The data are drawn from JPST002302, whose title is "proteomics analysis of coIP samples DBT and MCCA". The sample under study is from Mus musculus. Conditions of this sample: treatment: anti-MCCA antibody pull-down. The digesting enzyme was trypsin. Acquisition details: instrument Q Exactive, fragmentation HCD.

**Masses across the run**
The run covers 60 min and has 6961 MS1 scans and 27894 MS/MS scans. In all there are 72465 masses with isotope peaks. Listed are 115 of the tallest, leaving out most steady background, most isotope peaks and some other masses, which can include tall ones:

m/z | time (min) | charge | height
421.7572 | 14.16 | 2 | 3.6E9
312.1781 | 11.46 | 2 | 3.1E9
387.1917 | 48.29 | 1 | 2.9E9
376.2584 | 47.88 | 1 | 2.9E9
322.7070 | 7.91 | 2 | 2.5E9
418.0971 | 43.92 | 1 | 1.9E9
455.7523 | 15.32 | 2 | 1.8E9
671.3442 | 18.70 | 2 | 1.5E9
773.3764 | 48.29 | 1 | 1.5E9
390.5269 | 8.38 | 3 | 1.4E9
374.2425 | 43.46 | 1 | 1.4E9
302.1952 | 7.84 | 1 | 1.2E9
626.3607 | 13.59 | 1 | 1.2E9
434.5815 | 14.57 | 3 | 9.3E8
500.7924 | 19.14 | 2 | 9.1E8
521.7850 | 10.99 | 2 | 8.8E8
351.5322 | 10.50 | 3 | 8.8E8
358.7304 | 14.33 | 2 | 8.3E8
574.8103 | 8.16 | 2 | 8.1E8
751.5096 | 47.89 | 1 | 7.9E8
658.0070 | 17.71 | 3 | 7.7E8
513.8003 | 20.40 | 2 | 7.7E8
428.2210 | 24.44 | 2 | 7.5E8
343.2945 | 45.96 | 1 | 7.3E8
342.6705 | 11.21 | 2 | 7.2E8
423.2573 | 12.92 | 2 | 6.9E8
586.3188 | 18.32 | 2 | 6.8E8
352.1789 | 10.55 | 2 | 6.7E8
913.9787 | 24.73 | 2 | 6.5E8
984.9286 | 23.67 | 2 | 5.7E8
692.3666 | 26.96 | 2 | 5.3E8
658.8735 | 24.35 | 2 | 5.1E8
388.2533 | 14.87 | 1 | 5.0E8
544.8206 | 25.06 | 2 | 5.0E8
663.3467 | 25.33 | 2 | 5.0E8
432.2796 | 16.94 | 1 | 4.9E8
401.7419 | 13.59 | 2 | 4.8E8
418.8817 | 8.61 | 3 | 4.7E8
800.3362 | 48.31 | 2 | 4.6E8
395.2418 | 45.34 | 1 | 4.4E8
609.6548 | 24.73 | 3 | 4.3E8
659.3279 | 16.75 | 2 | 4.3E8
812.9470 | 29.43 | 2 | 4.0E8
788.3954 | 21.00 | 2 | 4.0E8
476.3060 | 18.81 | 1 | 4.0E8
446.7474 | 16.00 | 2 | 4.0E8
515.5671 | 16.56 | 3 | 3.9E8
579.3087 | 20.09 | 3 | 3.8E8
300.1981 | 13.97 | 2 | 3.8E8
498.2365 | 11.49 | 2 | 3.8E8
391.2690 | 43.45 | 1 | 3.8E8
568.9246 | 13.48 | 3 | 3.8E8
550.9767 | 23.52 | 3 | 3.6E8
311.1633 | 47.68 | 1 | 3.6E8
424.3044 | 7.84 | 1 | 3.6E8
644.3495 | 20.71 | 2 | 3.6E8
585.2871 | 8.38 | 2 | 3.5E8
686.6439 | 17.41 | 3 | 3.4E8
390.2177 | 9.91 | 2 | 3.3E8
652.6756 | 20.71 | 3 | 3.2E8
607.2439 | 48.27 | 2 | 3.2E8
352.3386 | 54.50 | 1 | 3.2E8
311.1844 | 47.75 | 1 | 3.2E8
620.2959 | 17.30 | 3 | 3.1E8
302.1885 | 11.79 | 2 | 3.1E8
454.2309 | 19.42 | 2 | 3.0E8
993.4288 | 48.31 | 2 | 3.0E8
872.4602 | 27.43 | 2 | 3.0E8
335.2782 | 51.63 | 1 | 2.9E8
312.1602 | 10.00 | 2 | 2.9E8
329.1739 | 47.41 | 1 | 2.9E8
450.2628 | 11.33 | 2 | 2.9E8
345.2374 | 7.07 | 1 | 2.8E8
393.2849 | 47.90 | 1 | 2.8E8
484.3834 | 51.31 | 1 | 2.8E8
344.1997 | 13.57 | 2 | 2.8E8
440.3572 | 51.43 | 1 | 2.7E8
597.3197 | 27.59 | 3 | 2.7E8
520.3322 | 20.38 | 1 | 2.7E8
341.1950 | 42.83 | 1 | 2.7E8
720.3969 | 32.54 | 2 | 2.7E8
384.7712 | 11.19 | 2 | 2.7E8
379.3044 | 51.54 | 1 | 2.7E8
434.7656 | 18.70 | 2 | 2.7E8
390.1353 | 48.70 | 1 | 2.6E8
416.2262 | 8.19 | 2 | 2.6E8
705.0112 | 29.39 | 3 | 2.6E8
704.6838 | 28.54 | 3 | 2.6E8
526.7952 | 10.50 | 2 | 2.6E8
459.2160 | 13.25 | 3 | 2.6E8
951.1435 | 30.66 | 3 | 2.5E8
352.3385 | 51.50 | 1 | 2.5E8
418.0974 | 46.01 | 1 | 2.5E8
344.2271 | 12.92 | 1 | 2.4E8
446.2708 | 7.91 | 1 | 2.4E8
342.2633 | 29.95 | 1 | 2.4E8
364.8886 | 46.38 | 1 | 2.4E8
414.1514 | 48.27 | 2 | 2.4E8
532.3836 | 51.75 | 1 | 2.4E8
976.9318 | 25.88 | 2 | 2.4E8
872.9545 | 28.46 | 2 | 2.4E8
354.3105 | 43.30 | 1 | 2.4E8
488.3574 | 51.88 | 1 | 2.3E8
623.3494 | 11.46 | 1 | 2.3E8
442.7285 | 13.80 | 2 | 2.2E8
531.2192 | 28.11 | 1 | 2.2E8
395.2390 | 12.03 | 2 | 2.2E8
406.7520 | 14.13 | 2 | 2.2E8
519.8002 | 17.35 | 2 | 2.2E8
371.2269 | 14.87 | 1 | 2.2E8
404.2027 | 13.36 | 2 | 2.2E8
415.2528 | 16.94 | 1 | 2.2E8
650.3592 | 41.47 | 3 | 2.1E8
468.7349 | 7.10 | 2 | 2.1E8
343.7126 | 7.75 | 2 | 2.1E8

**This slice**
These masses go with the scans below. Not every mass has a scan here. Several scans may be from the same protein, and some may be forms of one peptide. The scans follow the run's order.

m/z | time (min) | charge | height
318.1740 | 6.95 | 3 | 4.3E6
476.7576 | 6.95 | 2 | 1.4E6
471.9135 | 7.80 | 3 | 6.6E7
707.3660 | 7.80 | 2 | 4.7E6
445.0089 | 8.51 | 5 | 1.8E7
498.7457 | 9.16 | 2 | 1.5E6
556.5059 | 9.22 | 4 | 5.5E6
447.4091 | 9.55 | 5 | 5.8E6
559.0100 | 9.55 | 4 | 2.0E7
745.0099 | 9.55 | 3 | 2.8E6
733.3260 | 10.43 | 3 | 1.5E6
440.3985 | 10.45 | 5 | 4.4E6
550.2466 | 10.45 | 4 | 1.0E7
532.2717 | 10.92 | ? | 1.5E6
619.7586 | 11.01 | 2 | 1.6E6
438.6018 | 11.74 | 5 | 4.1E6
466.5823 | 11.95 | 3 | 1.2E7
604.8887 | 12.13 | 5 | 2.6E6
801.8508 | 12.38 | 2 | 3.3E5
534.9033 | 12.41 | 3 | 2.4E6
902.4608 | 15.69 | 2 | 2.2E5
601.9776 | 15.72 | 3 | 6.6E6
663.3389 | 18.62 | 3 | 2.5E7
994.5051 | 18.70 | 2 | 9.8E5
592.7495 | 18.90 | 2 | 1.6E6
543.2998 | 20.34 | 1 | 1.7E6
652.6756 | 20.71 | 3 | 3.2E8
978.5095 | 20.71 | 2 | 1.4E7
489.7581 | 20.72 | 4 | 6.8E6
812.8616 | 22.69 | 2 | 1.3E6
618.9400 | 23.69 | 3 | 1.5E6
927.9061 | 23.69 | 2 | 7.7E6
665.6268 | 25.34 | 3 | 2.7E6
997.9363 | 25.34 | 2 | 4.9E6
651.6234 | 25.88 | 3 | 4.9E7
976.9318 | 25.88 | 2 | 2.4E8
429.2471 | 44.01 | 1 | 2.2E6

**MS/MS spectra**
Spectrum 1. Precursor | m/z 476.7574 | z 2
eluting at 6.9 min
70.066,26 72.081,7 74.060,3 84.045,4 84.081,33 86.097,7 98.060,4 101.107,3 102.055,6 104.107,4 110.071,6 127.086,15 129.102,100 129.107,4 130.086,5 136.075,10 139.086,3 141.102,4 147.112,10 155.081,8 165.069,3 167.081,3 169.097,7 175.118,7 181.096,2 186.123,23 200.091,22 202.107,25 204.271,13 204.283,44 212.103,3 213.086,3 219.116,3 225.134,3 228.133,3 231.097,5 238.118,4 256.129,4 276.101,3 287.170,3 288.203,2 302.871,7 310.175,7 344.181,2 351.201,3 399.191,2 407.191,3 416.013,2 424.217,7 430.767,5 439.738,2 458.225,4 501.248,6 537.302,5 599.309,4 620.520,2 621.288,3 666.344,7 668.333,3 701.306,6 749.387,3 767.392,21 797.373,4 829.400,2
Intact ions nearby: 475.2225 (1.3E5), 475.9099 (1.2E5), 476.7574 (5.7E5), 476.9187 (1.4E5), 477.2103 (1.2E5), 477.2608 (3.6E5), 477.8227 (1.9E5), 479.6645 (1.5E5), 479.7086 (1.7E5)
Hits:
#1 GKTELNYK: very strong, 99%
Protein: Immunoglobulin heavy constant gamma 2A (Ighg2a, P01865) (or a close relative)
Matched peaks:
129.102: y1-H2O
84.081: immonium K-NH3
186.123: b2
767.392: y6
136.075: immonium Y
147.112: y1
86.097: immonium L/I
424.217: y3
666.344: y5
310.175: y2
169.097: b2-NH3
102.055: immonium E
130.086: y1-NH3
537.302: y4
84.045: immonium E-H2O
458.225: internal TELN
749.387: y6-H2O
74.060: immonium T
407.191: y3-NH3
101.107: immonium K
287.170: b3
344.181: internal TEL
439.738: y7-NH3++
399.191: b4-NH3

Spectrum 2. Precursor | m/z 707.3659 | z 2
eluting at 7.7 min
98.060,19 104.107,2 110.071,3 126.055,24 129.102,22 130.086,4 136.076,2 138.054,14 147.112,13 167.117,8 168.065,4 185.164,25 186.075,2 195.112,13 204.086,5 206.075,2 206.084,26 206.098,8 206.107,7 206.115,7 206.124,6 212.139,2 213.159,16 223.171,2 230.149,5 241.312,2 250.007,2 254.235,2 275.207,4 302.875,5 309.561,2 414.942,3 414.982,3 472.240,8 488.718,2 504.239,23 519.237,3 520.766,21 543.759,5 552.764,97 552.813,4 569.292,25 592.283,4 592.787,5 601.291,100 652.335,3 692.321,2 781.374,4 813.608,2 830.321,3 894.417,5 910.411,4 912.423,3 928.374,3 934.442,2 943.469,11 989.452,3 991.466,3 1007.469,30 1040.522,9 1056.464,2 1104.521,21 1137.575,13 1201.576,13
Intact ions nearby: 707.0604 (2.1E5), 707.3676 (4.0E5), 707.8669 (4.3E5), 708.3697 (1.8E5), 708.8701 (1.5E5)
Hits:
#1 VLPPPEEEM(+15.99)TKK: very strong, 99%
Protein: Immunoglobulin heavy constant gamma 2A (Ighg2a, P01865) (or a close relative)
Matched peaks:
601.291: y10++
552.764: y9++
1007.469: y8
185.164: a2
569.292: y10-CH4SO++
504.239: y8++
129.102: y1-H2O
1104.521: y9
520.766: y9-CH4SO++
213.159: b2
1201.576: y10
147.112: y1
1137.575: y10-CH4SO
195.112: internal PP
943.469: y8-CH4SO
1040.522: y9-CH4SO
472.240: y8-CH4SO++
167.117: internal PP-CO
543.759: y9-H2O++
230.149: internal TK
592.787: y10-H2O++ M+1
130.086: y1-NH3
592.283: y10-H2O++
781.374: y6
275.207: y2
910.411: y7
652.335: y5
989.452: y8-H2O
212.139: internal TK-H2O

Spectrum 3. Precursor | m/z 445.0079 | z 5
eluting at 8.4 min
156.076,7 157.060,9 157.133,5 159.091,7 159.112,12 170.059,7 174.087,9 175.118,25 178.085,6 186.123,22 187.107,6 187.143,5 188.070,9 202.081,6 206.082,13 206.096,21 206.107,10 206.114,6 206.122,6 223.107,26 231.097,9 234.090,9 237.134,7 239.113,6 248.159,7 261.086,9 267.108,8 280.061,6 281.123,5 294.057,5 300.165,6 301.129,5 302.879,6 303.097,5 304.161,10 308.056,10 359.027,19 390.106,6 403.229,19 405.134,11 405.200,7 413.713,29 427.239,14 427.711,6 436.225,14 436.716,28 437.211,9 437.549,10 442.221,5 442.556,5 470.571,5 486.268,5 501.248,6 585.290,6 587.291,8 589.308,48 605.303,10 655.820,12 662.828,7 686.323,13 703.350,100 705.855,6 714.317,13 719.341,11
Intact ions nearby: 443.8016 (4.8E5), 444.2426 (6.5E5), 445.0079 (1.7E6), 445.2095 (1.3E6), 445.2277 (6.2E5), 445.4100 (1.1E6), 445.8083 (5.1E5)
Hits: unassigned

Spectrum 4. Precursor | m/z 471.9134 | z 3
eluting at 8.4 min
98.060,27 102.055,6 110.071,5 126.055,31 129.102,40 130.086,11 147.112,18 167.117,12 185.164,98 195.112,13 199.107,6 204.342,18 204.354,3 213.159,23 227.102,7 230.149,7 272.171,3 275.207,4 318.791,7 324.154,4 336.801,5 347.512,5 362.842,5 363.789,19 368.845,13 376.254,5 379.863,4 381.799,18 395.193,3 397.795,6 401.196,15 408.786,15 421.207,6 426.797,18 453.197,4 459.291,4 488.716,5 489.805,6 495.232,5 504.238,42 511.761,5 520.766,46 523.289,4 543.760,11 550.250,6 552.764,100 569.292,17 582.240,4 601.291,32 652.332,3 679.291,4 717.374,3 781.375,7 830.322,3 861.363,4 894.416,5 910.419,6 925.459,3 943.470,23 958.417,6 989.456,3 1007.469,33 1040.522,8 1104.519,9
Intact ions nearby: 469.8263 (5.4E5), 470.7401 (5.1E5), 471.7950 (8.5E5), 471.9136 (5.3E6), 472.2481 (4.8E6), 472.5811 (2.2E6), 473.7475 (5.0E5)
The same neutral mass as scan 2, in a different charge state. Recurring here: scan 2's y5, y6, y7, y8, y8++, y9, y9++ and y10++.
Hits:
#1 VLPPPEEEM(+15.99)TKK: very strong, 99%
Protein: Immunoglobulin heavy constant gamma 2A (Ighg2a, P01865) (or a close relative)
Matched peaks:
552.764: y9++
185.164: a2
520.766: y9-CH4SO++
504.238: y8++
129.102: y1-H2O
1007.469: y8
601.291: y10++
943.470: y8-CH4SO
213.159: b2
147.112: y1
569.292: y10-CH4SO++
401.196: y10+++
195.112: internal PP
368.845: y9+++
167.117: internal PP-CO
130.086: y1-NH3
543.760: y9-H2O++
1104.519: y9
1040.522: y9-CH4SO
227.102: internal PE
781.375: y6
230.149: internal TK
102.055: immonium E
550.250: internal PPPEE
199.107: internal PE-CO
421.207: internal PPPE
910.419: y7
495.232: y8-H2O++
376.254: y3
679.291: internal PPPEEE
275.207: y2
523.289: y4
453.197: internal PPEE
582.240: internal PPEEE
459.291: y4-CH4SO
324.154: internal PPE
652.332: y5
989.456: y8-H2O
717.374: y6-CH4SO

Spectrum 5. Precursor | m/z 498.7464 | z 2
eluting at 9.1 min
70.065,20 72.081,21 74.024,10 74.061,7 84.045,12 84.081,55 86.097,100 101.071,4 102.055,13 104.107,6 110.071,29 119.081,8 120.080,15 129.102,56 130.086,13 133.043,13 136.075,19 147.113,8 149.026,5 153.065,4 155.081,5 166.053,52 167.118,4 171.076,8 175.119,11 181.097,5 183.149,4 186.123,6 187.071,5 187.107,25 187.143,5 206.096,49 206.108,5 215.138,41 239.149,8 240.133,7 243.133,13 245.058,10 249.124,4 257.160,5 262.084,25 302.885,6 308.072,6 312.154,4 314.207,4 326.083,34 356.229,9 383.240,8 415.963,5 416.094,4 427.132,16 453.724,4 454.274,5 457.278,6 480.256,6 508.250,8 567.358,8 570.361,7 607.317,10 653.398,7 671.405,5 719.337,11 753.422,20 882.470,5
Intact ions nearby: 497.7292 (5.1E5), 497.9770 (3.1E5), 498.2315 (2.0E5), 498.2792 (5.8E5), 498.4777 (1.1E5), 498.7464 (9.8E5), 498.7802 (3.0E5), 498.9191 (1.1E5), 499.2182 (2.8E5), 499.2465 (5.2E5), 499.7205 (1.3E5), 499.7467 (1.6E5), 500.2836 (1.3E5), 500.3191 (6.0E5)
Hits:
#1 KQVTLTC(+57.02)M(+15.99): very strong, 99%
Protein: Immunoglobulin heavy constant gamma 2A (Ighg2a, P01865) (or a close relative)
Matched peaks:
86.097: immonium L/I
84.081: immonium K-NH3
166.053: y1
326.083: y2
262.084: y2-CH4SO
72.081: immonium V
427.132: y3
133.043: immonium C(cam)
102.055: y1-CH4SO
84.045: immonium Q-NH3
356.229: b3
239.149: b2-H2O
74.061: immonium T
240.133: b2-NH3
570.361: b5
653.398: b6-H2O
308.072: y2-H2O
457.278: b4
671.405: b6
257.160: b2
101.071: immonium Q
314.207: internal VTL

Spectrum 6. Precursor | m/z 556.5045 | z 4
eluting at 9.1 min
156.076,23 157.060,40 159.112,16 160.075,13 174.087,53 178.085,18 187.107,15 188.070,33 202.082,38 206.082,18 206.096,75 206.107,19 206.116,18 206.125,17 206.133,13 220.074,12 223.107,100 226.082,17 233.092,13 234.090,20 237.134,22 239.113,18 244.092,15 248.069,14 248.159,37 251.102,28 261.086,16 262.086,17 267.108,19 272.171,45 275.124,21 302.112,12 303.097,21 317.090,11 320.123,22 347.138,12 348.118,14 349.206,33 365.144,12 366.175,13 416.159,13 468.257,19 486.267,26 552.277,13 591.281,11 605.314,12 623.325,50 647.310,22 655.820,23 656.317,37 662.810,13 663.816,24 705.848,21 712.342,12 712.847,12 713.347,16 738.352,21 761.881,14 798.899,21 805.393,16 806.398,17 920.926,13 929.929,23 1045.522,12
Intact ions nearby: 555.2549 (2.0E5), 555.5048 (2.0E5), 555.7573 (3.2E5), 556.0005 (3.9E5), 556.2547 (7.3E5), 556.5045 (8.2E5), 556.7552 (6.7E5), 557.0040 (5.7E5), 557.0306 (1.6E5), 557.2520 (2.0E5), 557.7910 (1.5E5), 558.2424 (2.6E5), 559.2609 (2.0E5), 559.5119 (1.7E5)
Hits:
#1 NSYSC(+57.02)SVVHEGLH(+15.99)NHHTTK: very weak, 35%
#2 NSYSC(+57.02)SVVH(+15.99)EGLHNHHTTK: very weak, 35%
Protein: Immunoglobulin heavy constant gamma 2A (Ighg2a, P01865) (or a close relative), if the peptide is right
Matched peaks, assuming the first:
174.087: a2
623.325: y5
202.082: b2
248.159: y2
349.206: y3
486.267: y4
663.816: y11++
929.929: y16++
468.257: y4-H2O
806.398: y14++
713.347: y12++
348.118: b3-NH3
920.926: y16-H2O++
366.175: internal VHE
365.144: b3
605.314: y5-H2O
347.138: b3-H2O
591.281: y15+++

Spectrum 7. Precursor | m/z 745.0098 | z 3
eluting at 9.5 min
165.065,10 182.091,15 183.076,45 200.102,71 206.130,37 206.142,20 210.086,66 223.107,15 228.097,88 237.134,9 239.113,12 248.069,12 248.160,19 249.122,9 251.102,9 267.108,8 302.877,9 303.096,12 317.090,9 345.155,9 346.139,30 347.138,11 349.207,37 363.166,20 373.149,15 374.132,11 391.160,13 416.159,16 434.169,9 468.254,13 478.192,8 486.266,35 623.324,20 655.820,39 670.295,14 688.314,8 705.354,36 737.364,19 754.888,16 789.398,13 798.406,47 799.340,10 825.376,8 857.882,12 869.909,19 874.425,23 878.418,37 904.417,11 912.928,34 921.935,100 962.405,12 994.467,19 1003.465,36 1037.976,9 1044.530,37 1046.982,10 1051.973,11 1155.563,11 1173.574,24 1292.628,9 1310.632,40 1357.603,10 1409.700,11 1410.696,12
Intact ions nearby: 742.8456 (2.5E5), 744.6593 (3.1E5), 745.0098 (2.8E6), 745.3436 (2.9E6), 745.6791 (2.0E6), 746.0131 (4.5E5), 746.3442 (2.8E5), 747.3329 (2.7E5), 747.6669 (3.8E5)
Hits:
#1 (+26.02)-NSYSC(+57.02)SVVHEGLHNHHTTK: strong, 85%
Protein: Immunoglobulin heavy constant gamma 2A (Ighg2a, P01865) (or a close relative)
Matched peaks:
921.935: y16++
228.097: b2
200.102: a2
210.086: b2-H2O
798.406: y14++
1310.632: y11
655.820: y11++
1044.530: y9
349.207: y3
878.418: y15++
705.354: y12++
1003.465: y17++
486.266: y4
912.928: y16-H2O++
1173.574: y10
874.425: y7
363.166: a3
623.324: y5
737.364: y6
248.160: y2
994.467: y17-H2O++
869.909: y15-NH3++
754.888: y13++
223.107: internal SY-CO
373.149: b3-H2O
468.254: y4-H2O
789.398: y14-H2O++
391.160: b3
248.069: internal SC(+57.02)
1410.696: y12 M+1
239.113: internal HT
1155.563: y10-H2O
347.138: internal C(+57.02)SV
1409.700: y12
374.132: b3-NH3
1046.982: y18++
251.102: internal SY
434.169: internal SC(+57.02)SV
237.134: internal VH
1037.976: y18-H2O++
1292.628: y11-H2O
267.108: internal HE
478.192: b4

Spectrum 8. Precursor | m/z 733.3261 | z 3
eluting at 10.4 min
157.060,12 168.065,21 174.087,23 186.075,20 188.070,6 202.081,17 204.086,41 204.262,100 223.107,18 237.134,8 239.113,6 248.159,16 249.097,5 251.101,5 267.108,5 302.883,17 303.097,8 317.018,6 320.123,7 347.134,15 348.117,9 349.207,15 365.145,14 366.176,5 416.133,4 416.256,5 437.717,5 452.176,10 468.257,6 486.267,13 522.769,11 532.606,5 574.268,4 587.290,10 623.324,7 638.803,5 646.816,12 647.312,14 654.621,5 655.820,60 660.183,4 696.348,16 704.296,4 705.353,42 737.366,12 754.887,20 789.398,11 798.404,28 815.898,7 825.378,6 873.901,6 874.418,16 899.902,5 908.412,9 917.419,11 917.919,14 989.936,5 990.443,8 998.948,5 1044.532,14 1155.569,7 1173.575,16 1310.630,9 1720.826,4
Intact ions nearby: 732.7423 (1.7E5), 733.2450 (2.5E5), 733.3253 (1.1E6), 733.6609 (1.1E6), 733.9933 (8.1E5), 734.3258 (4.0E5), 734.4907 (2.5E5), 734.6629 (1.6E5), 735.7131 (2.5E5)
Compared with scan 7, this peptide measures about 35.05 Da lighter. The peaks in common include scan 7's y7, y9, y10, y11, y11++, y12++, y13++ and y14++.
Hits:
#1 NSYSC(+47.98)SVVHEGLHNHHTTK: strong, 90%
Protein: Immunoglobulin heavy constant gamma 2A (Ighg2a, P01865) (or a close relative)
Matched peaks:
655.820: y11++
705.353: y12++
798.404: y14++
174.087: a2
754.887: y13++
223.107: internal SY-CO
202.081: b2
1173.575: y10
248.159: y2
874.418: y7
696.348: y12-H2O++
349.207: y3
347.134: b3-H2O
365.145: b3
647.312: y11-NH3++
1044.532: y9
917.919: y16++ M+1
486.267: y4
646.816: y11-H2O++
737.366: y6
522.769: y9++
789.398: y14-H2O++
917.419: y16++
587.290: y10++
452.176: b4
348.117: b3-NH3
1310.630: y11
908.412: y16-H2O++
990.443: y17-NH3++
237.134: internal VH
1155.569: y10-H2O
623.324: y5
468.257: y4-H2O
873.901: y15++
239.113: internal HT
437.717: y7++
267.108: internal HE
989.936: y17-H2O++
249.097: internal HE-H2O
998.948: y17++
251.101: internal SY
366.176: internal VHE

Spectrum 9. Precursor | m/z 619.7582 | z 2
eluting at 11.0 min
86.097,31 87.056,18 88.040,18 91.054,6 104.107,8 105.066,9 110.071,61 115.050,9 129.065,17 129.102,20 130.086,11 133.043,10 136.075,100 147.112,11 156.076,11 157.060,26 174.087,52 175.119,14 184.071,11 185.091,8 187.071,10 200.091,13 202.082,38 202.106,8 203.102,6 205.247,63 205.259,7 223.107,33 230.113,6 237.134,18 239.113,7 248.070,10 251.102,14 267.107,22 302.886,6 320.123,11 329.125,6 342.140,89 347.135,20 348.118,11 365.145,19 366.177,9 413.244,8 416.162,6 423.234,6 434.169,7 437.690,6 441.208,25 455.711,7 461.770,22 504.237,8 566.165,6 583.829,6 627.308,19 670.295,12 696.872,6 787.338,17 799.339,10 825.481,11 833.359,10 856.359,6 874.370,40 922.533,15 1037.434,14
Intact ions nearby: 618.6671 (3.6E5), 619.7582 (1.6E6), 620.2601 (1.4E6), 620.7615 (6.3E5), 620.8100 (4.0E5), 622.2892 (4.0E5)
Against scan 8, this peptide measures about 959.45 Da lighter. The peaks in common include that scan's b2 and b3. Shifted by that mass, divided by the ion's charge: that scan's y16++ to 437.690 (y8++ here).
Hits:
#1 NSYSC(+57.02)SVVHEG: very strong, 99%
Protein: Immunoglobulin heavy constant gamma 2A (Ighg2a, P01865) (or a close relative)
Matched peaks:
136.075: immonium Y
342.140: y3
110.071: immonium H
174.087: a2
874.370: y8
202.082: b2
223.107: internal SY-CO
441.208: y4
267.107: internal HE
347.135: b3-H2O
365.145: b3
627.308: y6
237.134: internal VH
87.056: a1
787.338: y7
1037.434: y9
251.102: internal SY
348.118: b3-NH3
184.071: b2-H2O
133.043: immonium C(cam)
248.070: internal SC(+57.02)
187.071: y2-H2O
366.177: internal VHE
239.113: internal HE-CO
434.169: b4-H2O
423.234: internal SVVH
437.690: y8++
856.359: y8-H2O

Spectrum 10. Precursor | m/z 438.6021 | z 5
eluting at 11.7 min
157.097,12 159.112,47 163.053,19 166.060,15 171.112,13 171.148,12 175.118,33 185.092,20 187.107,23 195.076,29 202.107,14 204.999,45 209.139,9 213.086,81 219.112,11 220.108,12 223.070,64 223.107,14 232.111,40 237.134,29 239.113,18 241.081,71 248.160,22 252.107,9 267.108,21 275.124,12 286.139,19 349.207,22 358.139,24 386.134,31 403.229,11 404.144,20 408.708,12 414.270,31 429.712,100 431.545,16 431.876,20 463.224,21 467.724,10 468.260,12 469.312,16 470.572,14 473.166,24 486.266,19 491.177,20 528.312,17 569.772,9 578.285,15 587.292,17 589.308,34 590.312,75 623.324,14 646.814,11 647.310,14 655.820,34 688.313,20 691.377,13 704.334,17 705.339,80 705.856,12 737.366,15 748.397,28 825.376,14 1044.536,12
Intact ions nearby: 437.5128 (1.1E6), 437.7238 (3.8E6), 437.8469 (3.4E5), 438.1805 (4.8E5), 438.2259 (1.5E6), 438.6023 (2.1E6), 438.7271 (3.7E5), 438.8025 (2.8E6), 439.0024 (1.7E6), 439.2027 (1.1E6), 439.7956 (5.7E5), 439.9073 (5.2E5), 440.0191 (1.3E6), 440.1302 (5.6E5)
Hits: no peptide assigned

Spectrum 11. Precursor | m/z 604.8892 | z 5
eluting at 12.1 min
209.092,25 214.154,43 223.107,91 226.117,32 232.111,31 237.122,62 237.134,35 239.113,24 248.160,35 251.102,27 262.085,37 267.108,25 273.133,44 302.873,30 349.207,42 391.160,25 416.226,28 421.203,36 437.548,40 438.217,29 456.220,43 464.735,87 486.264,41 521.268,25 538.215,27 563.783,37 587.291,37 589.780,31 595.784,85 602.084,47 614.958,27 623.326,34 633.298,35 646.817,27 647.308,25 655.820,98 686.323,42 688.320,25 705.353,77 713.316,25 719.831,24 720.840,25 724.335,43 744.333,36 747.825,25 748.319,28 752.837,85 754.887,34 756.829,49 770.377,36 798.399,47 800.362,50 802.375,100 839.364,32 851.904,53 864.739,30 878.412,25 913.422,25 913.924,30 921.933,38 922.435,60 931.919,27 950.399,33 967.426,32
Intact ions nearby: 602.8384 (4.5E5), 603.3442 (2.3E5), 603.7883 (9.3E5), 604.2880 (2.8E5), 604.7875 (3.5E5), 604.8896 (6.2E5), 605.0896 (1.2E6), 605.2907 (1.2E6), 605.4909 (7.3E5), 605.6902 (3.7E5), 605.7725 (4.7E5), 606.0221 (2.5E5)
Against scan 7, the neutral mass is about 787.40 Da heavier. Recurring here: that scan's y4, y5, y11++, y12++, y13++, y14++, y15++ and y16++.
Hits:
#1 KNWVERN(+0.98)SYSC(+57.02)SVVHEGLHNHHTTK: moderate, 70%
#2 KN(+0.98)WVERNSYSC(+57.02)SVVHEGLHNHHTTK: very weak, 25%
Protein: Immunoglobulin heavy constant gamma 2A (Ighg2a, P01865) (or a close relative)
Matched peaks, assuming the first:
655.820: y11++
223.107: internal SY-CO
464.735: b7++
705.353: y12++
922.435: y16++ M+1
756.829: b12++
798.399: y14++
456.220: b7-NH3++
349.207: y3
486.264: y4
437.548: y11+++
921.933: y16++
587.291: y10++
248.160: y2
633.298: b10++
237.134: internal VH
754.887: y13++
623.326: y5
226.117: b2-NH3
589.780: b9++
864.739: y22+++
913.924: y16-NH3++ M+1
748.319: b12-NH3++
251.102: internal SY
646.817: y11-H2O++
614.958: y16+++
713.316: b11++
878.412: y15++
647.308: y11-NH3++
747.825: b12-H2O++
267.108: internal HE
913.422: y16-NH3++
239.113: internal HT

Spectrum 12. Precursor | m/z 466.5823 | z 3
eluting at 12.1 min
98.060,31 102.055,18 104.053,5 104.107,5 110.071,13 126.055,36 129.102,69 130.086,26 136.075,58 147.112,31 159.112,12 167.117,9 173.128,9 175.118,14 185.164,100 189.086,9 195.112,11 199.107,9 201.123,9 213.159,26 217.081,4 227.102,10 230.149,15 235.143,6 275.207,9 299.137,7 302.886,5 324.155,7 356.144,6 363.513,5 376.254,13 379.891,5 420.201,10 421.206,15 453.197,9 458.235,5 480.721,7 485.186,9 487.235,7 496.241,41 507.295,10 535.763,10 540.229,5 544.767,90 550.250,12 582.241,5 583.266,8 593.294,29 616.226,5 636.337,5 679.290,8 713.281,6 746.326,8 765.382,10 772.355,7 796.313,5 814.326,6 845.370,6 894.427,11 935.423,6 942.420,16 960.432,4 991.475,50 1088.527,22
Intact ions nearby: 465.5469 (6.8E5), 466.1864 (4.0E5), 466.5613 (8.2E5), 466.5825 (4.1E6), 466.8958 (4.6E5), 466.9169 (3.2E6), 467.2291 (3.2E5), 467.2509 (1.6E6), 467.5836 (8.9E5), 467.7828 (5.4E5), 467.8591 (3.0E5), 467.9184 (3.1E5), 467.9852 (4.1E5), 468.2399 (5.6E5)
Compared with scan 2, this peptide measures about 15.99 Da lighter. Shared peaks include that scan's b2, y1 and y2. Moved by the same mass, divided by the ion's charge: that scan's y5 to 636.337, y6 to 765.382, y7 to 894.427, y8 to 991.475, y8++ to 496.241.
Hits:
#1 VLPPPEEEMTKK: very strong, 99%
Protein: Immunoglobulin heavy constant gamma 2A (Ighg2a, P01865) (or a close relative)
Matched peaks:
185.164: a2
544.767: y9++
129.102: y1-H2O
991.475: y8
496.241: y8++
147.112: y1
593.294: y10++
213.159: b2
130.086: y1-NH3
1088.527: y9
102.055: immonium E
230.149: internal TK
421.206: internal PPPE
376.254: y3
550.250: internal PPPEE
195.112: internal PP
894.427: y7
507.295: y4
227.102: internal PE
765.382: y6
535.763: y9-H2O++
199.107: internal PE-CO
275.207: y2
485.186: internal PEEE
453.197: internal PPEE
167.117: internal PP-CO
679.290: internal PPPEEE
487.235: y8-H2O++
324.155: internal PPE
356.144: internal PEE
713.281: internal PPEEEM
104.053: immonium M
582.241: internal PPEEE
363.513: y9+++
636.337: y5
616.226: internal PEEEM

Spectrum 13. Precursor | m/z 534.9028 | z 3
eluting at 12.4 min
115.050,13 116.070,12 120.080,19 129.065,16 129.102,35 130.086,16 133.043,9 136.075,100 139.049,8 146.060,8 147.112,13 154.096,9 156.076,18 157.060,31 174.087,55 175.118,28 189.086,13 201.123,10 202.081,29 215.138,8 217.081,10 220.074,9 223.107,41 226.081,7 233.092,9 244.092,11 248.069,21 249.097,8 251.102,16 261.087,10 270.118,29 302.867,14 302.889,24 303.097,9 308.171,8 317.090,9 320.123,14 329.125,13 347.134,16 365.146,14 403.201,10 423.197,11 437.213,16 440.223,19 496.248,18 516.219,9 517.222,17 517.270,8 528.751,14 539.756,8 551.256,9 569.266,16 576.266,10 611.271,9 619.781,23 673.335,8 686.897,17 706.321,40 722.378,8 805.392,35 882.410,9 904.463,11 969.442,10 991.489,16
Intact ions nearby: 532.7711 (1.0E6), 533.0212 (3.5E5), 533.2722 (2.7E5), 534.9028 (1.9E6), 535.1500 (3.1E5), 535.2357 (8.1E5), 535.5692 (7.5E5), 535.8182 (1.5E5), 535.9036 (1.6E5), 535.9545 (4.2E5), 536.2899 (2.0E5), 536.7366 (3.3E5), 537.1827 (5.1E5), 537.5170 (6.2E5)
Compared with scan 9, this peptide measures about 364.18 Da heavier. The peaks in common include that scan's b2 and b3. Moved by the same mass, divided by the ion's charge: that scan's y3 to 706.321 (y6 here), y4 to 805.392 (y7 here), y6 to 991.489 (y9 here), y8++ to 619.781 (y11++ here).
Hits:
#1 NSYSC(+57.02)SVVHEGLHN: very strong, 99%
Protein: Immunoglobulin heavy constant gamma 2A (Ighg2a, P01865) (or a close relative)
Matched peaks:
136.075: immonium Y
174.087: a2
223.107: internal SY-CO
706.321: y6
805.392: y7
270.118: y2
202.081: b2
619.781: y11++
248.069: internal SC(+57.02)
440.223: y4
496.248: y9++
347.134: b3-H2O
991.489: y9
251.102: internal SY
437.213: internal HEGL
569.266: y5
365.146: b3
115.050: y1-H2O
904.463: y8
423.197: y4-NH3
403.201: y7++
576.266: y10++
551.256: y5-H2O
133.043: immonium C(cam)
611.271: y11-NH3++
220.074: internal SC(+57.02)-CO
233.092: internal SY-H2O
308.171: internal GLH

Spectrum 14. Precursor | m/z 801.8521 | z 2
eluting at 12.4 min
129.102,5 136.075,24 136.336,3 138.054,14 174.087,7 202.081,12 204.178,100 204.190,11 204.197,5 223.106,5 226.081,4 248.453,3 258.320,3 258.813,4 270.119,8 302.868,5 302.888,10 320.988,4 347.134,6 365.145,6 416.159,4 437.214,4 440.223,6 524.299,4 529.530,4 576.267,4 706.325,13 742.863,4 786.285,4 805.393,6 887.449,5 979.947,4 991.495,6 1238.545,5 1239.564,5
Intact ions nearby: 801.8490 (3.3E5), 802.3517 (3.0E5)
Same neutral mass as scan 13, in a different charge state and at about the same time. Shared peaks include that scan's b2, b3, y2, y4, y6, y7, y9 and y10++.
Hits:
#1 NSYSC(+57.02)SVVHEGLHN: very strong, 99%
Protein: Immunoglobulin heavy constant gamma 2A (Ighg2a, P01865) (or a close relative)
Matched peaks:
136.075: immonium Y
706.325: y6
202.081: b2
270.119: y2
174.087: a2
347.134: b3-H2O
991.495: y9
365.145: b3
440.223: y4
805.393: y7
1238.545: y11
576.267: y10++
437.214: internal HEGL

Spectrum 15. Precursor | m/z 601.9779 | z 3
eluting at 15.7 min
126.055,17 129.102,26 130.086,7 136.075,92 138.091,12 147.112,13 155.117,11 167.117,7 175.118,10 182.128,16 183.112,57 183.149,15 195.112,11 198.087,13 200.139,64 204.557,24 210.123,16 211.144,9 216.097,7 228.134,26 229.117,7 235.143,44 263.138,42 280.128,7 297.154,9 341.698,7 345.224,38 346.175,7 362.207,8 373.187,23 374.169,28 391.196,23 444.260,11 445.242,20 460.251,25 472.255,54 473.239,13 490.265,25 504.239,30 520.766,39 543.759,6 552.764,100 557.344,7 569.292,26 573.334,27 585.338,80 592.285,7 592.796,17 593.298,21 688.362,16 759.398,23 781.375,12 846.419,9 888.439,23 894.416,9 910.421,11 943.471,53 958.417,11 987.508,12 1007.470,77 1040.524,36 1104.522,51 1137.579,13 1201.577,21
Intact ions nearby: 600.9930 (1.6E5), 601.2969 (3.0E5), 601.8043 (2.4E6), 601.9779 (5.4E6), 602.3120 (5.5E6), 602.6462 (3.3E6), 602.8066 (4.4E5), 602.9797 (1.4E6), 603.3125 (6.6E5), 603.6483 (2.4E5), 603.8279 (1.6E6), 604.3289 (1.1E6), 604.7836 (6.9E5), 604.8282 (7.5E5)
Compared with scan 4, this peptide measures about 390.19 Da heavier. Shared peaks include scan 4's y1, y6, y7, y8, y8++, y9 and y9++.
Hits:
#1 QVYVLPPPEEEM(+15.99)TKK: very strong, 99%
Protein: Immunoglobulin heavy constant gamma 2A (Ighg2a, P01865) (or a close relative)
Matched peaks:
552.764: y9++
136.075: immonium Y
585.338: b5-H2O
1007.470: y8
200.139: a2
472.255: b4-H2O
943.471: y8-CH4SO
1104.522: y9
235.143: internal VY-CO
263.138: internal VY
520.766: y9-CH4SO++
1040.524: y9-CH4SO
504.239: y8++
374.169: b3-NH3
129.102: y1-H2O
228.134: b2
490.265: b4
373.187: b3-H2O
391.196: b3
1201.577: y10
210.123: b2-H2O
183.149: internal LP-CO
473.239: b4-NH3
147.112: y1
1137.579: y10-CH4SO
781.375: y6
910.421: y7
195.112: internal PP
211.144: internal LP
846.419: y7-CH4SO
362.207: internal VYV
592.285: y10-H2O++
167.117: internal PP-CO
130.086: y1-NH3
543.759: y9-H2O++

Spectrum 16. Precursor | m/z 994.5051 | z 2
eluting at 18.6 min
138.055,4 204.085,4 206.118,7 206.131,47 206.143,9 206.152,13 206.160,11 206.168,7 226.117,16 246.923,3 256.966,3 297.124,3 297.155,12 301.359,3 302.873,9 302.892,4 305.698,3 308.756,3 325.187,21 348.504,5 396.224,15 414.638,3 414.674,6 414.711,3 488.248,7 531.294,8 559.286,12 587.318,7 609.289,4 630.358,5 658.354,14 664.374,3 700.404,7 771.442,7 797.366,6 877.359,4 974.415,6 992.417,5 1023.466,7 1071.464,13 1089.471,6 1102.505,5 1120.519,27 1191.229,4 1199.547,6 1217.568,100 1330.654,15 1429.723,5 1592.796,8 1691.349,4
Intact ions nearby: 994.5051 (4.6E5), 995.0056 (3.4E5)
Hits:
#1 APQVYVLPPPEEEM(+31.99)TKK: strong, 85%
Protein: Immunoglobulin heavy constant gamma 2A (Ighg2a, P01865) (or a close relative)
Matched peaks:
1217.568: y10
1120.519: y9
325.187: internal PQV
226.117: internal PQ
396.224: b4
1330.654: y11
658.354: b6
297.155: b3
559.286: b5
531.294: a5
1592.796: y13
488.248: internal PQVY
1023.466: y8
587.318: internal PQVYV
700.404: internal PQVYVL
771.442: b7
797.366: y6
1429.723: y12
630.358: a6
1102.505: y9-H2O
609.289: y10++

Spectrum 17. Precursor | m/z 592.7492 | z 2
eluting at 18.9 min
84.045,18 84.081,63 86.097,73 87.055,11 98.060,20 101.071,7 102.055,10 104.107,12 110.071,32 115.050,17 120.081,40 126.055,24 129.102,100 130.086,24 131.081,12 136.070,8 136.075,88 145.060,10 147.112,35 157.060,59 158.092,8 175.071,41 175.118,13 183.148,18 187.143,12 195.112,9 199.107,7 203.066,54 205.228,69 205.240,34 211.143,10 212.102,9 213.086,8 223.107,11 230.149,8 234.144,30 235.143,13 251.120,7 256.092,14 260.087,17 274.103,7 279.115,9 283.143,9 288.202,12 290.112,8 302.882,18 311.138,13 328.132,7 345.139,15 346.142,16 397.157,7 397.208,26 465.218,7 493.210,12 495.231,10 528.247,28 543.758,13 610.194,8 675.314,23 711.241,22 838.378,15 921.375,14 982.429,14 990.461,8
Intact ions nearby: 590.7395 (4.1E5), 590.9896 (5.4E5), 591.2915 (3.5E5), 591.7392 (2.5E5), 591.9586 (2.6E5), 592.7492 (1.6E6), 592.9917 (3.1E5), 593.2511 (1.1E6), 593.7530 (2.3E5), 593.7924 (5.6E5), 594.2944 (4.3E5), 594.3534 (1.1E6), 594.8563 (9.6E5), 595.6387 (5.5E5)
Hits:
#1 SDGSYFMYSK: very strong, 99%
Protein: Immunoglobulin heavy constant gamma 2A (Ighg2a, P01865) (or a close relative)
Matched peaks:
129.102: y1-H2O
136.075: immonium Y
84.081: immonium K-NH3
203.066: b2
175.071: a2
120.081: immonium F
147.112: y1
234.144: y2
528.247: y4
397.208: y3
130.086: y1-NH3
675.314: y5
260.087: b3
838.378: y6
982.429: y8

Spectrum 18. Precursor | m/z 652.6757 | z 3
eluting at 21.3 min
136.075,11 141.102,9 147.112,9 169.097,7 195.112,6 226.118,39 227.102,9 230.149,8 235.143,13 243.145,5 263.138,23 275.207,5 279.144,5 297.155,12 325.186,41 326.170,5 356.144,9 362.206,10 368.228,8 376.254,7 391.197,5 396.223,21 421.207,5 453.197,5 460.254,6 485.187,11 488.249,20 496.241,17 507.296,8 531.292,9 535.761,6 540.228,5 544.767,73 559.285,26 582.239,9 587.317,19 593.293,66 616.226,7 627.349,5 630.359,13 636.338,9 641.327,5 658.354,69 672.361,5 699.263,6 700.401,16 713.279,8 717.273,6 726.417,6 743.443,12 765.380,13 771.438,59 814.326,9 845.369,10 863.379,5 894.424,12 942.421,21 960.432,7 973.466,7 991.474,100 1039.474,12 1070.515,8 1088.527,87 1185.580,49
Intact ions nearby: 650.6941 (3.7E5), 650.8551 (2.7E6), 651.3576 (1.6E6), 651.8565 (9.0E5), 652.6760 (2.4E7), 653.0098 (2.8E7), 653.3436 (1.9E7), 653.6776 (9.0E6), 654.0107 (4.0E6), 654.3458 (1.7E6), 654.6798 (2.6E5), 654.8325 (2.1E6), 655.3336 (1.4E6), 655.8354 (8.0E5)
Relative to scan 16, the neutral mass is about 31.99 Da lighter. The peaks in common include scan 16's b3, b4, b5, b6 and b7. Shifted by that mass, divided by the ion's charge: scan 16's y6 to 765.380, y8 to 991.474, y9 to 1088.527, y10 to 1185.580, y10++ to 593.293.
Hits:
#1 APQVYVLPPPEEEMTKK: very strong, 99%
Protein: Immunoglobulin heavy constant gamma 2A (Ighg2a, P01865) (or a close relative)
Matched peaks:
991.474: y8
1088.527: y9
544.767: y9++
658.354: b6
593.293: y10++
771.438: b7
1185.580: y10
325.186: internal PQV
226.118: internal PQ
559.285: b5
263.138: internal VY
396.223: b4
488.249: internal PQVY
587.317: internal PQVYV
496.241: y8++
700.401: internal PQVYVL
765.380: y6
630.359: a6
235.143: internal VY-CO
297.155: b3
894.424: y7
743.443: a7
136.075: immonium Y
485.187: internal PEEE
362.206: internal VYV
141.102: a2
147.112: y1
582.239: internal PPEEE
531.292: a5
227.102: internal PE
356.144: internal PEE
636.338: y5
230.149: internal TK
507.296: y4
713.279: internal PPEEEM
368.228: a4
1070.515: y9-H2O
376.254: y3
169.097: b2
973.466: y8-H2O
616.226: internal PEEEM
195.112: internal PP
717.273: internal PEEEMT
535.761: y9-H2O++
391.197: internal QVY
641.327: b6-NH3
275.207: y2
421.207: internal PPPE
453.197: internal PPEE
279.144: b3-H2O

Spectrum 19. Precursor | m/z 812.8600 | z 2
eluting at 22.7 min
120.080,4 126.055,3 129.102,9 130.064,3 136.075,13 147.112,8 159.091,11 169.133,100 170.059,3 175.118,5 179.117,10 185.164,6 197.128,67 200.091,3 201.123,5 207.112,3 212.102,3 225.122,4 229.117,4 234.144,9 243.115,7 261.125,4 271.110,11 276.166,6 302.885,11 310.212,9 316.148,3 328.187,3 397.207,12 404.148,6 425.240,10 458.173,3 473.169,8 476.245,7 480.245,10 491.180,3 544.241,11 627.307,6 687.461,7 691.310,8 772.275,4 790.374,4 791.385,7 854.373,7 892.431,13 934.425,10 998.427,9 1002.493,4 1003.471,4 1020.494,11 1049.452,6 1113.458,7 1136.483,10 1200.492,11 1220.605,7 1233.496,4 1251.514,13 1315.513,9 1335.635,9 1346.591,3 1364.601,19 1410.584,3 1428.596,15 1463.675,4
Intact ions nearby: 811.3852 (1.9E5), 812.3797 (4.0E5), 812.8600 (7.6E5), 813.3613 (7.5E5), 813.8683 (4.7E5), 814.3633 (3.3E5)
Against scan 17, the neutral mass is about 440.22 Da heavier. Shared peaks include that scan's y1, y2 and y3.
Hits:
#1 PVLDSDGSYFM(+15.99)YSK: very strong, 99%
Protein: Immunoglobulin heavy constant gamma 2A (Ighg2a, P01865) (or a close relative)
Matched peaks:
169.133: a2
197.128: b2
1364.601: y12-CH4SO
1428.596: y12
136.075: immonium Y
1251.514: y11-CH4SO
397.207: y3
1200.492: y10
544.241: y4
425.240: b4
1136.483: y10-CH4SO
480.245: y4-CH4SO
934.425: y8-CH4SO
179.117: b2-H2O
234.144: y2
129.102: y1-H2O
310.212: b3
1315.513: y11
998.427: y8
691.310: y5
147.112: y1
854.373: y6
1113.458: y9
1049.452: y9-CH4SO
201.123: internal LD-CO
1463.675: y13-CH4SO
229.117: internal LD
120.080: immonium F
790.374: y6-CH4SO
458.173: internal YFM(+15.99)
1410.584: y12-H2O
316.148: internal LDS
328.187: internal VLD

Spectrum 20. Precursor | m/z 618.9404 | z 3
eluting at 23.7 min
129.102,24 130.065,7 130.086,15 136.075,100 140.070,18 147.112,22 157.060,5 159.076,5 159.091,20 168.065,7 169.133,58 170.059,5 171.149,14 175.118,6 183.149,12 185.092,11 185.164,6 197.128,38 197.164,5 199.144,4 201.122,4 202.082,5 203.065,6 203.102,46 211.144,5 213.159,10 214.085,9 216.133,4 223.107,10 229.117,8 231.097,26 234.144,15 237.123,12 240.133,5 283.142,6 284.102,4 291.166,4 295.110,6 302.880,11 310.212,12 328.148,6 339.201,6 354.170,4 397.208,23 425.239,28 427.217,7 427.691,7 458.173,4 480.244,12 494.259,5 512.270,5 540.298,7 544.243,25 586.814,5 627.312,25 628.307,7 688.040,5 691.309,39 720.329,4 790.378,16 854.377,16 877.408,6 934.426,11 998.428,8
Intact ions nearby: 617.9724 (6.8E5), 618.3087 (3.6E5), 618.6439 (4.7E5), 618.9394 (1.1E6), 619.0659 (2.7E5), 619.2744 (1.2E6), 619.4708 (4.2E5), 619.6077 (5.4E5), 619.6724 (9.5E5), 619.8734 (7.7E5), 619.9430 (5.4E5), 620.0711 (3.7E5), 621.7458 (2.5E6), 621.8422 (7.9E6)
Relative to scan 19, this peptide measures about 230.09 Da heavier. Recurring here: scan 19's y1, y2, y3, y4, y5, y6 and y8. Moved by the same mass: that scan's b2 to 427.217 (b4 here), b3 to 540.298 (b5 here).
Hits:
#1 TEPVLDSDGSYFM(+15.99)YSK: very strong, 99%
Protein: Immunoglobulin heavy constant gamma 2A (Ighg2a, P01865) (or a close relative)
Matched peaks:
136.075: immonium Y
169.133: internal PV-CO
203.102: a2
691.309: y5
197.128: internal PV
425.239: internal PVLD
231.097: b2
627.312: y5-CH4SO
544.243: y4
129.102: y1-H2O
397.208: y3
147.112: y1
790.378: y6-CH4SO
854.377: y6
130.086: y1-NH3
234.144: y2
480.244: y4-CH4SO
310.212: internal PVL
934.426: y8-CH4SO
213.159: internal VL
229.117: internal LD
998.428: y8
427.217: b4
427.691: y6++
540.298: b5
295.110: internal FM(+15.99)
203.065: internal DS
877.408: y7-CH4SO
328.148: b3
185.164: internal VL-CO
512.270: internal PVLDS
201.122: internal LD-CO
216.133: y2-H2O
458.173: internal YFM(+15.99)

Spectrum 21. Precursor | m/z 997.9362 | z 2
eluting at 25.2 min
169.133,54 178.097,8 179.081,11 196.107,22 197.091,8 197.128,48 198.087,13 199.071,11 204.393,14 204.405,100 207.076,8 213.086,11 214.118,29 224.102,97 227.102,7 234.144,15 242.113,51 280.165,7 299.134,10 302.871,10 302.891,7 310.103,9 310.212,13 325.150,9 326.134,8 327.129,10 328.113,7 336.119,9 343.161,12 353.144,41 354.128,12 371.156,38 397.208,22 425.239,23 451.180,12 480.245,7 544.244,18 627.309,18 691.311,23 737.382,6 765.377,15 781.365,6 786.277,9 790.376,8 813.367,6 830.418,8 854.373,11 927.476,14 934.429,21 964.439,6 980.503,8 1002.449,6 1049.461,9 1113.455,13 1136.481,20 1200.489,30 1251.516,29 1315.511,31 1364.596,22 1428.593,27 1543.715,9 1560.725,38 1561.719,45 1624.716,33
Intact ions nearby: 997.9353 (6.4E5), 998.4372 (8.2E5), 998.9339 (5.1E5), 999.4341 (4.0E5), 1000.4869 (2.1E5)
Relative to scan 20, this peptide measures about 140.06 Da heavier. Shared peaks include scan 20's y2, y3, y4, y5 and y6. Moved by the same mass: that scan's b2 to 371.156 (b3 here).
Hits:
#1 (+26.02)-NTEPVLDSDGSYFM(+15.99)YSK: moderate, 80%
Protein: Immunoglobulin heavy constant gamma 2A (Ighg2a, P01865) (or a close relative), if the peptide is right
Matched peaks:
224.102: b2-H2O
169.133: internal PV-CO
242.113: b2
197.128: internal PV
1561.719: y14-CH4SO M+1
353.144: b3-H2O
371.156: b3
1560.725: y14-CH4SO
1624.716: y14
1315.511: y11
1200.489: y10
214.118: a2
1251.516: y11-CH4SO
1428.593: y12
425.239: internal PVLD
691.311: y5
397.208: y3
1364.596: y12-CH4SO
934.429: y8-CH4SO
1136.481: y10-CH4SO
627.309: y5-CH4SO
544.244: y4
234.144: y2
310.212: internal PVL
1113.455: y9
354.128: b3-NH3
451.180: b4-NH3
343.161: a3
854.373: y6
1049.461: y9-CH4SO
790.376: y6-CH4SO
480.245: y4-CH4SO
227.102: internal EP

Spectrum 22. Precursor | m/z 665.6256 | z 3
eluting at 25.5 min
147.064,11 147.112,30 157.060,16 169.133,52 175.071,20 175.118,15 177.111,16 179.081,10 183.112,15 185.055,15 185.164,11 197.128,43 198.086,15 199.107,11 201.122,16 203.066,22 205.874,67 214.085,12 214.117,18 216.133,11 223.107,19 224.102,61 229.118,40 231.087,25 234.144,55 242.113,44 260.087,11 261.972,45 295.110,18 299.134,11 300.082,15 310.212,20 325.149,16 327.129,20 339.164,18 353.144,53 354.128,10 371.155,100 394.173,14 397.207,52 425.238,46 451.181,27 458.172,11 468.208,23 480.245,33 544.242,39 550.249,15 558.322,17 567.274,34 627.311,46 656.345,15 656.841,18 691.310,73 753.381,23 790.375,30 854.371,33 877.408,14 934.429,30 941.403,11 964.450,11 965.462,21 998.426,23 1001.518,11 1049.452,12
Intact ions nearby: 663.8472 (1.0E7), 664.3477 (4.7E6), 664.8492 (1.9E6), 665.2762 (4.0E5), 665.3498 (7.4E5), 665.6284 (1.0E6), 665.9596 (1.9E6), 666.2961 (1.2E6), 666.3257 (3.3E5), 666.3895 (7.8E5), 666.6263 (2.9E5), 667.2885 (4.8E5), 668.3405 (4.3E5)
Relative to scan 20, this peptide measures about 140.06 Da heavier. Shared peaks include that scan's y1, y2, y3, y4, y5, y6 and y8. Shifted by that mass: that scan's b2 to 371.155 (b3 here), b3 to 468.208 (b4 here), b4 to 567.274 (b5 here).
Hits:
#1 (+26.02)-NTEPVLDSDGSYFM(+15.99)YSK: strong, 85%
Protein: Immunoglobulin heavy constant gamma 2A (Ighg2a, P01865) (or a close relative)
Matched peaks:
371.155: b3
691.310: y5
224.102: b2-H2O
234.144: y2
353.144: b3-H2O
397.207: y3
169.133: internal PV-CO
627.311: y5-CH4SO
425.238: internal PVLD
242.113: b2
197.128: internal PV
229.118: internal LD
544.242: y4
567.274: b5
480.245: y4-CH4SO
854.371: y6
147.112: y1
790.375: y6-CH4SO
934.429: y8-CH4SO
451.181: b4-NH3
998.426: y8
468.208: b4
203.066: internal DS
310.212: internal PVL
175.071: internal DS-CO
214.117: a2
295.110: internal FM(+15.99)
201.122: internal LD-CO
185.055: internal DS-H2O
550.249: b5-NH3
877.408: y7-CH4SO
1049.452: y9-CH4SO
260.087: internal SDG
199.107: y3++
458.172: internal YFM(+15.99)
941.403: y7
216.133: y2-H2O
354.128: b3-NH3

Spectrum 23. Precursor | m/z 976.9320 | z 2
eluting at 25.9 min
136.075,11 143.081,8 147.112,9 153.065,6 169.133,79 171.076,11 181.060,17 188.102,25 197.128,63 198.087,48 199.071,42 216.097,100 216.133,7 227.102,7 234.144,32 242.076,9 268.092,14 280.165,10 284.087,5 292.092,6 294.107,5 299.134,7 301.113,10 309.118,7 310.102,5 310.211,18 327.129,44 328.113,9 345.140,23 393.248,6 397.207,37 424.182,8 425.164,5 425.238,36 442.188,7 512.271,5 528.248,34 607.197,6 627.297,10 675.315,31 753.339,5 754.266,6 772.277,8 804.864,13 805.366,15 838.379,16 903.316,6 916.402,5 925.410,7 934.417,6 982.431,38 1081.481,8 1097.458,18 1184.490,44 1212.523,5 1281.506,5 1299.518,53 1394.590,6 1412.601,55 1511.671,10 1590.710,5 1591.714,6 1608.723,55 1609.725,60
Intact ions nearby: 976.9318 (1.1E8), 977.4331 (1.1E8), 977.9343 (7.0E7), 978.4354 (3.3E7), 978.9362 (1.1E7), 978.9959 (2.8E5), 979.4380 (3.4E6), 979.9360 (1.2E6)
Compared with scan 17, this peptide measures about 768.37 Da heavier. Recurring here: that scan's y1, y2, y3, y4, y5, y6 and y8.
Hits:
#1 NTEPVLDSDGSYFMYSK: very strong, 99%
Protein: Immunoglobulin heavy constant gamma 2A (Ighg2a, P01865) (or a close relative)
Matched peaks:
216.097: b2
169.133: internal PV-CO
197.128: internal PV
1609.725: y14 M+1
1608.723: y14
1412.601: y12
1299.518: y11
198.087: b2-H2O
1184.490: y10
327.129: b3-H2O
199.071: b2-NH3
982.431: y8
397.207: y3
425.238: internal PVLD
528.248: y4
234.144: y2
675.315: y5
188.102: a2
345.140: b3
310.211: internal PVL
1097.458: y9
838.379: y6
805.366: y14++ M+1
804.864: y14++
136.075: immonium Y
627.297: internal PVLDSD
1511.671: y13
147.112: y1
328.113: b3-NH3
424.182: b4-H2O
925.410: y7
227.102: internal EP
442.188: b4
216.133: y2-H2O
1591.714: y14-H2O M+1
1394.590: y12-H2O
425.164: b4-NH3
1281.506: y11-H2O
512.271: internal PVLDS
1590.710: y14-H2O

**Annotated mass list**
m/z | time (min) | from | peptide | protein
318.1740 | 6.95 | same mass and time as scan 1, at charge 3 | GKTELNYK | Ighg2a (or a close relative)
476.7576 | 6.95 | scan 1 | GKTELNYK | Ighg2a (or a close relative)
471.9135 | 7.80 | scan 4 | VLPPPEEEM(+15.99)TKK | Ighg2a (or a close relative)
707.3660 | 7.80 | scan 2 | VLPPPEEEM(+15.99)TKK | Ighg2a (or a close relative)
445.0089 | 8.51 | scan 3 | not assigned | -
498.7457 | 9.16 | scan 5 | KQVTLTC(+57.02)M(+15.99) | Ighg2a (or a close relative)
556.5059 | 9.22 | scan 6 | NSYSC(+57.02)SVVHEGLH(+15.99)NHHTTK (only a guess) | Ighg2a (or a close relative), if the peptide is right
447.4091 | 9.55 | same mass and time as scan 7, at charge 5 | (+26.02)-NSYSC(+57.02)SVVHEGLHNHHTTK | Ighg2a (or a close relative)
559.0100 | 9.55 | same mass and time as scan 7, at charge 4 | (+26.02)-NSYSC(+57.02)SVVHEGLHNHHTTK | Ighg2a (or a close relative)
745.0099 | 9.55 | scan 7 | (+26.02)-NSYSC(+57.02)SVVHEGLHNHHTTK | Ighg2a (or a close relative)
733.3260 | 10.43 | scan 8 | NSYSC(+47.98)SVVHEGLHNHHTTK | Ighg2a (or a close relative)
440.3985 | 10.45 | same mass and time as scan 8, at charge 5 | NSYSC(+47.98)SVVHEGLHNHHTTK | Ighg2a (or a close relative)
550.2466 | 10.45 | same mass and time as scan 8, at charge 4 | NSYSC(+47.98)SVVHEGLHNHHTTK | Ighg2a (or a close relative)
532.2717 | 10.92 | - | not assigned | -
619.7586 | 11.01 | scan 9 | NSYSC(+57.02)SVVHEG | Ighg2a (or a close relative)
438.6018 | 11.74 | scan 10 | not assigned | -
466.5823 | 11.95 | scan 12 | VLPPPEEEMTKK | Ighg2a (or a close relative)
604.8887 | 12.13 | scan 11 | KNWVERN(+0.98)SYSC(+57.02)SVVHEGLHNHHTTK (site uncertain) | Ighg2a (or a close relative)
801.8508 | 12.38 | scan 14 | NSYSC(+57.02)SVVHEGLHN | Ighg2a (or a close relative)
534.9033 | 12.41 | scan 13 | NSYSC(+57.02)SVVHEGLHN | Ighg2a (or a close relative)
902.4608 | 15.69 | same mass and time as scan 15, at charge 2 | QVYVLPPPEEEM(+15.99)TKK | Ighg2a (or a close relative)
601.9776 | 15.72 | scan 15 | QVYVLPPPEEEM(+15.99)TKK | Ighg2a (or a close relative)
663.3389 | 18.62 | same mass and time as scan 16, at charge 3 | APQVYVLPPPEEEM(+31.99)TKK | Ighg2a (or a close relative)
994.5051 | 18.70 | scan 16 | APQVYVLPPPEEEM(+31.99)TKK | Ighg2a (or a close relative)
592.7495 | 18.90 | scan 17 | SDGSYFMYSK | Ighg2a (or a close relative)
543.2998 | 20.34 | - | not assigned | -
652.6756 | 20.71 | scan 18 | APQVYVLPPPEEEMTKK | Ighg2a (or a close relative)
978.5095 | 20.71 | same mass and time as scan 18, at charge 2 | APQVYVLPPPEEEMTKK | Ighg2a (or a close relative)
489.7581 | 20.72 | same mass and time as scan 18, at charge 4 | APQVYVLPPPEEEMTKK | Ighg2a (or a close relative)
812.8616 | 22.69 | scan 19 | PVLDSDGSYFM(+15.99)YSK | Ighg2a (or a close relative)
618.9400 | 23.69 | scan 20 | TEPVLDSDGSYFM(+15.99)YSK | Ighg2a (or a close relative)
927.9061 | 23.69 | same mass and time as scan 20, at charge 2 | TEPVLDSDGSYFM(+15.99)YSK | Ighg2a (or a close relative)
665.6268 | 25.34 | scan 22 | (+26.02)-NTEPVLDSDGSYFM(+15.99)YSK | Ighg2a (or a close relative)
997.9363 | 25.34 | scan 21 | (+26.02)-NTEPVLDSDGSYFM(+15.99)YSK (uncertain) | Ighg2a (or a close relative), if the peptide is right
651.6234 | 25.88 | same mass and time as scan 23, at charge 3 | NTEPVLDSDGSYFMYSK | Ighg2a (or a close relative)
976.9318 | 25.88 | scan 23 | NTEPVLDSDGSYFMYSK | Ighg2a (or a close relative)
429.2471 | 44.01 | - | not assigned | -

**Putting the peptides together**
- Scans 1, 2, 4, 5, 7, 8, 9, 11, 12, 13, 14, 15, 16, 17, 18, 19, 20, 22 and 23: 13 peptides of Immunoglobulin heavy constant gamma 2A (Ighg2a, P01865). These scans cover residues 227-250, 267-291 and 297-321 of its 398 residues. Each could also come from a close relative. Scans 6 and 21 may belong here too.